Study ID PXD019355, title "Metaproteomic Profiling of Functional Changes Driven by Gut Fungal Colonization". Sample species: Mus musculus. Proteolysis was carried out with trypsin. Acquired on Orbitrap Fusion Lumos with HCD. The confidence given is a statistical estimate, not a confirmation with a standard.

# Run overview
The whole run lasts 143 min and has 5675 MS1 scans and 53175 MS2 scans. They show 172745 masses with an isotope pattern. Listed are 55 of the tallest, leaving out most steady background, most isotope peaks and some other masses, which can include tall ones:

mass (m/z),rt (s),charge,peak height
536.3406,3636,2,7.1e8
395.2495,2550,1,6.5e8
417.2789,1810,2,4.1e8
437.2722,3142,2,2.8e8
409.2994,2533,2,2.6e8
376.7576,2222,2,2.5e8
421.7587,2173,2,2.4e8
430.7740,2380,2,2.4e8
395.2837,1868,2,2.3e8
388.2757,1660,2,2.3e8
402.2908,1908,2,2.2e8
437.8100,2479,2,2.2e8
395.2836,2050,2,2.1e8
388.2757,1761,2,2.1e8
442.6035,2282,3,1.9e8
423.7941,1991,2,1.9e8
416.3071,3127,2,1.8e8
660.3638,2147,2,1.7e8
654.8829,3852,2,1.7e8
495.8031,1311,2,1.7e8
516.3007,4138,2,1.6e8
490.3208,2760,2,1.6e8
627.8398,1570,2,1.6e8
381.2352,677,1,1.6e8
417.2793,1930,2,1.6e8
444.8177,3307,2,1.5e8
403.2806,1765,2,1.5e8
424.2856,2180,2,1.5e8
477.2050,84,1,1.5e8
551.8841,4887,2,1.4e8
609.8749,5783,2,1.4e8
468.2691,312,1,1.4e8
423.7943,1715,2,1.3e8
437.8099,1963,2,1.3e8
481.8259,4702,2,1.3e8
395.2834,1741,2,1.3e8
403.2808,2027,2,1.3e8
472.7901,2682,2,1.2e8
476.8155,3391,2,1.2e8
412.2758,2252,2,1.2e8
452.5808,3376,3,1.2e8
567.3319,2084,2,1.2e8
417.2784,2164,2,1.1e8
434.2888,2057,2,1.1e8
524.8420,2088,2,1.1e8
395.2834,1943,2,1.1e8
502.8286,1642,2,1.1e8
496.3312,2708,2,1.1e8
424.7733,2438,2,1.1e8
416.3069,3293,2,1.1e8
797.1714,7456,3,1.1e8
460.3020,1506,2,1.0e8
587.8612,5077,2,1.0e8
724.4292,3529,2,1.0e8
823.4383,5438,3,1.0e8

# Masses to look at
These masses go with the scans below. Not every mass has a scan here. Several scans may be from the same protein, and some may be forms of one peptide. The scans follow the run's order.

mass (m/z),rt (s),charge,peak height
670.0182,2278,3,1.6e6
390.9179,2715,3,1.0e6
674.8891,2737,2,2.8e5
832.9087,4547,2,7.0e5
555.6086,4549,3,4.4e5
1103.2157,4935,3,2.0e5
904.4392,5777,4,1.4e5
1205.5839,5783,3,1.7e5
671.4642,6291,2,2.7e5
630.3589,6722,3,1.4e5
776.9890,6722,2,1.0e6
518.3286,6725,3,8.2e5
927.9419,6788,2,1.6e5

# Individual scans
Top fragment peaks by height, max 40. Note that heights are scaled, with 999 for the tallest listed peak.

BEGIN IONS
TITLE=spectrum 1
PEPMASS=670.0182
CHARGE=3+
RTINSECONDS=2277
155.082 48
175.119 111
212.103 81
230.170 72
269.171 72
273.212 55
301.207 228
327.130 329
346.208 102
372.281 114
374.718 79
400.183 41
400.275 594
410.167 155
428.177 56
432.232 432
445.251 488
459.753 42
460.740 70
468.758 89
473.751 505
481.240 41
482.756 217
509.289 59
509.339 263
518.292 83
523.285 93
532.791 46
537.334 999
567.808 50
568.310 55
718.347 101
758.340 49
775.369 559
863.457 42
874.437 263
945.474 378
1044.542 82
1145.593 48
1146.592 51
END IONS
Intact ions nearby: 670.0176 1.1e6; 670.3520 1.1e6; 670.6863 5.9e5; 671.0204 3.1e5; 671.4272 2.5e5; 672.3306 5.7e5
Peak labels: 175.119 is y1 +R, 445.251 is y4 +GNV, 718.347 is y7 +GTD, 775.369 is y8 +G, 874.437 is y9 +V, 945.474 is y10 +A, 1044.542 is y11 +V, 1145.593 is y12 +T, 301.207 is b1 +[+229.1629]-A, 400.275 is b2 +V, 537.334 is b3 +H, 269.171 is b3++, 346.208 is b5++ +PG, 374.718 is b6++ +G, 863.457 is b7 +D, 432.232 is b7++, 482.756 is b8++ +T, 567.808 is b10++ +VA, 758.340 is y8-NH3, 473.751 is b8-H2O++, 523.285 is b9-H2O++, 273.212 is a1, 372.281 is a2, 509.339 is a3, 155.082 is PG internal, 212.103 is PGG internal, 327.130 is PGGD internal, 428.177 is PGGDT internal, 230.170 is cleaved tag, 568.310 is b10++ M+1, 1146.592 is y12 M+1
Candidates:
* [+229.1629]-AVHPGGDTVAVGGTDGNVR, firm, 99%
Source protein: WD repeat-containing protein 1 (Wdr1, O88342)

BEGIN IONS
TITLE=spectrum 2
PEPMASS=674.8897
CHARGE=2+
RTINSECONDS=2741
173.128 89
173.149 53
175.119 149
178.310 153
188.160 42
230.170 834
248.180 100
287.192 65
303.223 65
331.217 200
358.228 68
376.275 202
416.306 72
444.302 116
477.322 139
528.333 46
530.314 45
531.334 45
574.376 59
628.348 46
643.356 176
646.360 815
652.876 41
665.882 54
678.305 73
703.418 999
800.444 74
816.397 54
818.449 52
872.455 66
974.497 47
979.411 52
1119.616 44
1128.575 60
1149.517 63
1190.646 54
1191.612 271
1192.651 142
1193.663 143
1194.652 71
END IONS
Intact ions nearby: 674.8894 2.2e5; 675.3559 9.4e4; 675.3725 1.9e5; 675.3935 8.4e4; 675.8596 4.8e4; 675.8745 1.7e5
Peak labels: 376.275 is y1 +K[+229.1629], 477.322 is y2 +T, 703.418 is y4 +PE, 818.449 is y5 +D, 331.217 is b1 +[+229.1629]-T, 444.302 is b2 +L, 531.334 is b3 +S, 646.360 is b4 +D, 872.455 is b6 +PE, 628.348 is b4-H2O, 303.223 is a1, 416.306 is a2, 665.882 is precursor-H2O++, 230.170 is cleaved tag
Candidates:
* [+229.1629]-TLSDPETK[+229.1629], firm, 99%
Source protein: WD repeat-containing protein 1 (Wdr1, O88342)

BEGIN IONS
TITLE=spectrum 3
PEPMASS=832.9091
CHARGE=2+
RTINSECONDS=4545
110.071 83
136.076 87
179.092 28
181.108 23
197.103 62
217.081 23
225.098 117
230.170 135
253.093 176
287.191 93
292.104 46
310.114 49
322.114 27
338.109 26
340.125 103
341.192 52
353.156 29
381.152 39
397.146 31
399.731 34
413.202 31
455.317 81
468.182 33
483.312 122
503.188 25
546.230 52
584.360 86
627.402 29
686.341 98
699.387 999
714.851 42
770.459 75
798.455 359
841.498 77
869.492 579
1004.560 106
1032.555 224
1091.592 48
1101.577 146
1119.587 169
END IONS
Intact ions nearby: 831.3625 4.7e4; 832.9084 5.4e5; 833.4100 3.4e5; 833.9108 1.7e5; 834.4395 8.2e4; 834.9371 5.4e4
Peak labels: 546.230 is y5, 287.191 is b1 +[+229.1629]-G, 483.312 is b3 +PV, 584.360 is b4 +T, 699.387 is b5 +D, 798.455 is b6 +V, 869.492 is b7 +A, 1032.555 is b8 +Y, 1119.587 is b9 +S, 686.341 is b11++ +HD, 714.851 is b12++ +G, 1101.577 is b9-H2O, 455.317 is a3, 770.459 is a6, 841.498 is a7, 1004.560 is a8, 1091.592 is a9, 197.103 is SH-CO internal, 217.081 is TD internal, 225.098 is SH internal, 253.093 is HD internal, 310.114 is HDG internal, 322.114 is SHD-H2O internal, 340.125 is SHD internal, 381.152 is HDGA internal, 397.146 is SHDG internal, 413.202 is PVTD internal, 503.188 is YSHD internal, 110.071 is H immonium, 136.076 is Y immonium, 230.170 is cleaved tag
Candidates:
* [+229.1629]-GPVTDVAYSHDGAF, firm, 99%
Source protein: WD repeat-containing protein 1 (Wdr1, O88342)

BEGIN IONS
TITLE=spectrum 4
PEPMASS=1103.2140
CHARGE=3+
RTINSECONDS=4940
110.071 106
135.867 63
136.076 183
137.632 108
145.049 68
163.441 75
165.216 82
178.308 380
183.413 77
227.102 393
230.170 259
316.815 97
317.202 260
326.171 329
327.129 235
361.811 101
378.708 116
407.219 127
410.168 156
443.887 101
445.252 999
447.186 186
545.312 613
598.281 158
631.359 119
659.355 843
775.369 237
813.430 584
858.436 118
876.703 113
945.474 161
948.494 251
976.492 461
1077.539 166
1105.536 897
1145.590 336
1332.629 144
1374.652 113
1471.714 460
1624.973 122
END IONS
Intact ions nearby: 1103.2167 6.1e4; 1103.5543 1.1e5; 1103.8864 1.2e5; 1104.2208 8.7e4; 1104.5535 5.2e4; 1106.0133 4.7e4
Compared with scan 1, the neutral mass is about 1299.59 Da heavier. The peaks in common include that scan's y4, y8, y10 and y12.
Peak labels: 445.252 is y4, 775.369 is y8, 945.474 is y10 +AV, 1145.590 is y12 +TV, 1374.652 is y15 +GGD, 1471.714 is y16 +P, 317.202 is b1 +[+229.1629]-S, 545.312 is b3 +ID, 659.355 is b4 +N, 813.430 is b6 +PG, 976.492 is b7 +Y, 1105.536 is b8 +E, 631.359 is a4, 948.494 is a7, 1077.539 is a8, 227.102 is EP internal, 326.171 is PEV internal, 327.129 is DNP internal, 447.186 is PGYE internal, 110.071 is H immonium, 136.076 is Y immonium, 230.170 is cleaved tag
Candidates:
* [+229.1629]-SIDNPGYEPEVVAVHPGGDTVAVGGTDGNVR, good, 90%
Source protein: WD repeat-containing protein 1 (Wdr1, O88342)

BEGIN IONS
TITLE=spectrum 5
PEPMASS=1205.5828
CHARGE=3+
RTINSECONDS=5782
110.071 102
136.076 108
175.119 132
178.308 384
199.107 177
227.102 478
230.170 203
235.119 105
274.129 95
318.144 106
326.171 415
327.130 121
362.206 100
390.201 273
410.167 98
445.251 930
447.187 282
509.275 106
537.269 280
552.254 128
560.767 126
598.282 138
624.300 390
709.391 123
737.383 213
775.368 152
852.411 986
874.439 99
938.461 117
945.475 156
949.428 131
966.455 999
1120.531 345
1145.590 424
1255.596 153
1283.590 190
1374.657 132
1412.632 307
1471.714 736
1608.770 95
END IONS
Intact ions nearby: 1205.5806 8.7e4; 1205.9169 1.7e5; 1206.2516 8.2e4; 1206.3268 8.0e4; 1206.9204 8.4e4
Compared with scan 4, this peptide measures about 307.11 Da heavier. The peaks in common include that scan's y4, y8, y10, y12, y15 and y16. Moved by the same mass: scan 4's b1 to 624.300 (b3 here), b3 to 852.411 (b5 here), b4 to 966.455 (b6 here), b6 to 1120.531 (b8 here), b7 to 1283.590 (b9 here).
Peak labels: 175.119 is y1 +R, 445.251 is y4 +GNV, 775.368 is y8, 874.439 is y9 +V, 945.475 is y10 +A, 1145.590 is y12 +TV, 1374.657 is y15 +GGD, 1471.714 is y16 +P, 1608.770 is y17 +H, 390.201 is b1 +[+229.1629]-C[+57.0215], 537.269 is b2 +F, 624.300 is b3 +S, 737.383 is b4 +I, 852.411 is b5 +D, 966.455 is b6 +N, 1120.531 is b8 +PG, 1283.590 is b9 +Y, 1412.632 is b10 +E, 949.428 is b6-NH3, 362.206 is a1, 509.275 is a2, 709.391 is a4, 938.461 is a6, 1255.596 is a9, 199.107 is EP-CO internal, 227.102 is EP internal, 235.119 is HP internal, 318.144 is PGY internal, 326.171 is PEV internal, 327.130 is DNP internal, 447.187 is PGYE internal, 110.071 is H immonium, 136.076 is Y immonium, 230.170 is cleaved tag
Candidates:
* [+229.1629]-C[+57.0215]FSIDNPGYEPEVVAVHPGGDTVAVGGTDGNVR, firm, 99%
Source protein: WD repeat-containing protein 1 (Wdr1, O88342)

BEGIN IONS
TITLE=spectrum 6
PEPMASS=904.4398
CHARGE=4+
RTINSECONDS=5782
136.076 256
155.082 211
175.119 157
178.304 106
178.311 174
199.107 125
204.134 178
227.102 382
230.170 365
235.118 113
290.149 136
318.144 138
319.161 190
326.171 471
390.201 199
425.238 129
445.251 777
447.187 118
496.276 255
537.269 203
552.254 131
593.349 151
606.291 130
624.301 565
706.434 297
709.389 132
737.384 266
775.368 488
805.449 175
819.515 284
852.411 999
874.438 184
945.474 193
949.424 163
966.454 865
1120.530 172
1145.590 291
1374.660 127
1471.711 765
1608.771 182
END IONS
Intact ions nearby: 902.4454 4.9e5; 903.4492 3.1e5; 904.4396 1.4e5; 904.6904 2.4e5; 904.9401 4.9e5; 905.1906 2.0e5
The same neutral mass as scan 5, at another charge and at about the same time. The peaks in common include that scan's y4, y8, y9, y10, y12, y15, y16 and y17.
Peak labels: 175.119 is y1 +R, 445.251 is y4 +GNV, 775.368 is y8, 874.438 is y9 +V, 945.474 is y10 +A, 1145.590 is y12 +TV, 1374.660 is y15 +GGD, 1471.711 is y16 +P, 1608.771 is y17 +H, 390.201 is b1 +[+229.1629]-C[+57.0215], 537.269 is b2 +F, 624.301 is b3 +S, 737.384 is b4 +I, 852.411 is b5 +D, 966.454 is b6 +N, 1120.530 is b8 +PG, 606.291 is b3-H2O, 949.424 is b6-NH3, 709.389 is a4, 155.082 is PG internal, 199.107 is EP-CO internal, 227.102 is EP internal, 235.118 is HP internal, 318.144 is PGY internal, 326.171 is PEV internal, 425.238 is PEVV internal, 447.187 is PGYE internal, 496.276 is PEVVA internal, 136.076 is Y immonium, 230.170 is cleaved tag
Candidates:
* [+229.1629]-C[+57.0215]FSIDNPGYEPEVVAVHPGGDTVAVGGTDGNVR, firm, 99%
Source protein: WD repeat-containing protein 1 (Wdr1, O88342)

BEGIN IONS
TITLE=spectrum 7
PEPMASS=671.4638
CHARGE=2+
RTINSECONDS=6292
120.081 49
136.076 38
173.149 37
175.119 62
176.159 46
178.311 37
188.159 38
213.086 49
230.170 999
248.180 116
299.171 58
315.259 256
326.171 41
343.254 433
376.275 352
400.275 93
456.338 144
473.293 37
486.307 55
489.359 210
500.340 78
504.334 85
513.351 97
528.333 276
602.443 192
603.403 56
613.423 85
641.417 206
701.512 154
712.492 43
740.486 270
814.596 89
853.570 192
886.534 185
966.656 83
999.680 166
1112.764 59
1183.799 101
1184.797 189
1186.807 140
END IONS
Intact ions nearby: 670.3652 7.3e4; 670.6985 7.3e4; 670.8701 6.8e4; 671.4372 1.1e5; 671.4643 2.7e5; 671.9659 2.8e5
Peak labels: 376.275 is y1 +K[+229.1629], 489.359 is y2 +L, 602.443 is y3 +L, 701.512 is y4 +V, 814.596 is y5 +I, 999.680 is y7 +GQ, 500.340 is y7++, 343.254 is b1 +[+229.1629]-I, 400.275 is b2 +G, 528.333 is b3 +Q, 641.417 is b4 +I, 740.486 is b5 +V, 853.570 is b6 +L, 966.656 is b7 +L, 315.259 is a1, 613.423 is a4, 712.492 is a5, 299.171 is GQI internal, 230.170 is cleaved tag
Candidates:
* [+229.1629]-IGQIVLLK[+229.1629], firm, 99%
Source protein: WD repeat-containing protein 1 (Wdr1, O88342)

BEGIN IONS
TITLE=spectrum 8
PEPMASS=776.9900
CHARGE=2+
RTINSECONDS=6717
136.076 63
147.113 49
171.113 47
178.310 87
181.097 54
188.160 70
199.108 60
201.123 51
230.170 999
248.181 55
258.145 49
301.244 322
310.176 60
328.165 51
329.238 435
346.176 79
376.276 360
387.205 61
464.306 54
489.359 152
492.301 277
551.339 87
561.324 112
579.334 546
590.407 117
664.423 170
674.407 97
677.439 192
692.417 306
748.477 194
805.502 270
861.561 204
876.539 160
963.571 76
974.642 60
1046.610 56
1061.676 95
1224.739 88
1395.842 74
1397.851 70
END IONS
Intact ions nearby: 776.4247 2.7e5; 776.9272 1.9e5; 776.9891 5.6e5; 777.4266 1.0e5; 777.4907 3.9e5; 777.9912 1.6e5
Peak labels: 376.276 is y1 +K[+229.1629], 489.359 is y2 +L, 590.407 is y3 +T, 677.439 is y4 +S, 748.477 is y5 +A, 861.561 is y6 +L, 974.642 is y7 +I, 1061.676 is y8 +S, 1224.739 is y9 +Y, 329.238 is b1 +[+229.1629]-V, 492.301 is b2 +Y, 579.334 is b3 +S, 692.417 is b4 +I, 805.502 is b5 +L, 876.539 is b6 +A, 963.571 is b7 +S, 561.324 is b3-H2O, 674.407 is b4-H2O, 1046.610 is b8-H2O, 301.244 is a1, 464.306 is a2, 551.339 is a3, 664.423 is a4, 201.123 is SI internal, 136.076 is Y immonium, 230.170 is cleaved tag
Candidates:
* [+229.1629]-VYSILASTLK[+229.1629], firm, 99%
Source protein: WD repeat-containing protein 1 (Wdr1, O88342)

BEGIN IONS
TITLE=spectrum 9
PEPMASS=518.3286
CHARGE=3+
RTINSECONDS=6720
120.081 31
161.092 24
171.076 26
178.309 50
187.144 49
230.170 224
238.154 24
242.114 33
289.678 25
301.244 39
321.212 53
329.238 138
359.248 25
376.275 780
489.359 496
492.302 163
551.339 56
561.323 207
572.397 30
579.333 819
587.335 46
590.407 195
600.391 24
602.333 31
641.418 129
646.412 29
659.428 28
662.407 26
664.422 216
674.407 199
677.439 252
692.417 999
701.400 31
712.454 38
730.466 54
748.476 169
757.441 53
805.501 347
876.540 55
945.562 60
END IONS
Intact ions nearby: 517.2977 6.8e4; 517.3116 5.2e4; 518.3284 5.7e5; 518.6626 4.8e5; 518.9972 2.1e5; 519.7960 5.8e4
The same neutral mass as scan 8, at another charge and at about the same time. Recurring here: that scan's b4, b5, b6, y1, y2, y3, y4 and y5.
Peak labels: 376.275 is y1 +K[+229.1629], 489.359 is y2 +L, 590.407 is y3 +T, 677.439 is y4 +S, 748.476 is y5 +A, 329.238 is b1 +[+229.1629]-V, 492.302 is b2 +Y, 579.333 is b3 +S, 692.417 is b4 +I, 805.501 is b5 +L, 876.540 is b6 +A, 359.248 is y1-NH3, 572.397 is y3-H2O, 659.428 is y4-H2O, 730.466 is y5-H2O, 561.323 is b3-H2O, 674.407 is b4-H2O, 945.562 is b7-H2O, 301.244 is a1, 551.339 is a3, 664.422 is a4, 230.170 is cleaved tag
Candidates:
* [+229.1629]-VYSILASTLK[+229.1629], firm, 99%
Source protein: WD repeat-containing protein 1 (Wdr1, O88342)

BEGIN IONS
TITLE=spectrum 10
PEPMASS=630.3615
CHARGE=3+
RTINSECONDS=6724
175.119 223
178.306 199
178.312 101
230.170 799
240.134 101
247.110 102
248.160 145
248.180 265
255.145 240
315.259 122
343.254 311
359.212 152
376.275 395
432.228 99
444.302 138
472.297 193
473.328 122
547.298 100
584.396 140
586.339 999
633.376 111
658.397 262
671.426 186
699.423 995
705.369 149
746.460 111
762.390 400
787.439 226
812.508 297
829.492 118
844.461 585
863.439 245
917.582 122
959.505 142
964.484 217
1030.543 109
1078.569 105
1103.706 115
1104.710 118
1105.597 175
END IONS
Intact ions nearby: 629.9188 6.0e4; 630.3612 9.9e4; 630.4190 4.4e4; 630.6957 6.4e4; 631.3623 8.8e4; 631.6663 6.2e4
Peak labels: 175.119 is y1 +R, 547.298 is y5, 705.369 is y7 +GT, 762.390 is y8 +G, 863.439 is y9 +T, 964.484 is y10 +T, 359.212 is b1 +[+229.1629]-E, 472.297 is b2 +L, 586.339 is b3 +N, 699.423 is b4 +L, 812.508 is b5 +I, 255.145 is y2-NH3, 444.302 is a2, 671.426 is a4, 230.170 is cleaved tag
Candidates:
* [+229.1629]-ELNLILTTGGTGFAPR, firm, 99%
Source protein: Gephyrin (Gphn, Q8BUV3)

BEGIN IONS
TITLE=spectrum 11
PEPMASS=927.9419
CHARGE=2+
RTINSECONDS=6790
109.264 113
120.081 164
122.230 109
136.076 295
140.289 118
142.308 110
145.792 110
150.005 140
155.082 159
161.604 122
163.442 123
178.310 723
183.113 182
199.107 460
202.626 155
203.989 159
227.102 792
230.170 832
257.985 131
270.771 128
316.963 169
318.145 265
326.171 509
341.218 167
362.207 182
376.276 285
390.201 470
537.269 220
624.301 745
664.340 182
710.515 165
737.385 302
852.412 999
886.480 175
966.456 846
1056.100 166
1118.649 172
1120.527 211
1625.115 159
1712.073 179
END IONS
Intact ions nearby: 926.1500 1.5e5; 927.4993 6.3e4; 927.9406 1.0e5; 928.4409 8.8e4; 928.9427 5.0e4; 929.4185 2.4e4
Relative to scan 5, this peptide measures about 1759.86 Da lighter. Recurring here: that scan's b1, b2, b3, b4, b5, b6 and b8.
Peak labels: 390.201 is b1 +[+229.1629]-C[+57.0215], 537.269 is b2 +F, 624.301 is b3 +S, 737.385 is b4 +I, 852.412 is b5 +D, 966.456 is b6 +N, 1120.527 is b8 +PG, 362.207 is a1, 318.145 is PGY internal, 326.171 is PEV internal, 120.081 is F immonium, 136.076 is Y immonium, 230.170 is cleaved tag
Candidates:
* [+229.1629]-C[+57.0215]FSIDNPGYEPEVV, firm, 99%
Source protein: WD repeat-containing protein 1 (Wdr1, O88342)

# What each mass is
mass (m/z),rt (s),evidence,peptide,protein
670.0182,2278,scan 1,[+229.1629]-AVHPGGDTVAVGGTDGNVR,Wdr1
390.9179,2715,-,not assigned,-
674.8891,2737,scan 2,[+229.1629]-TLSDPETK[+229.1629],Wdr1
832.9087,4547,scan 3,[+229.1629]-GPVTDVAYSHDGAF,Wdr1
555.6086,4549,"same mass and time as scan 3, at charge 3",[+229.1629]-GPVTDVAYSHDGAF,Wdr1
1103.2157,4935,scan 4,[+229.1629]-SIDNPGYEPEVVAVHPGGDTVAVGGTDGNVR,Wdr1
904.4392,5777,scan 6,[+229.1629]-C[+57.0215]FSIDNPGYEPEVVAVHPGGDTVAVGGTDGNVR,Wdr1
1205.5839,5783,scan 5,[+229.1629]-C[+57.0215]FSIDNPGYEPEVVAVHPGGDTVAVGGTDGNVR,Wdr1
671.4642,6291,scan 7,[+229.1629]-IGQIVLLK[+229.1629],Wdr1
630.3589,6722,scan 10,[+229.1629]-ELNLILTTGGTGFAPR,Gphn
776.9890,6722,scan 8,[+229.1629]-VYSILASTLK[+229.1629],Wdr1
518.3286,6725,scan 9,[+229.1629]-VYSILASTLK[+229.1629],Wdr1
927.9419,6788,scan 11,[+229.1629]-C[+57.0215]FSIDNPGYEPEVV,Wdr1

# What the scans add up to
- Scans 1, 2, 3, 4, 5, 6, 7, 8, 9 and 11: 8 peptides of WD repeat-containing protein 1 (Wdr1, O88342). These scans cover residues 426-433, 438-480, 490-503 and 560-567 of its 606 residues.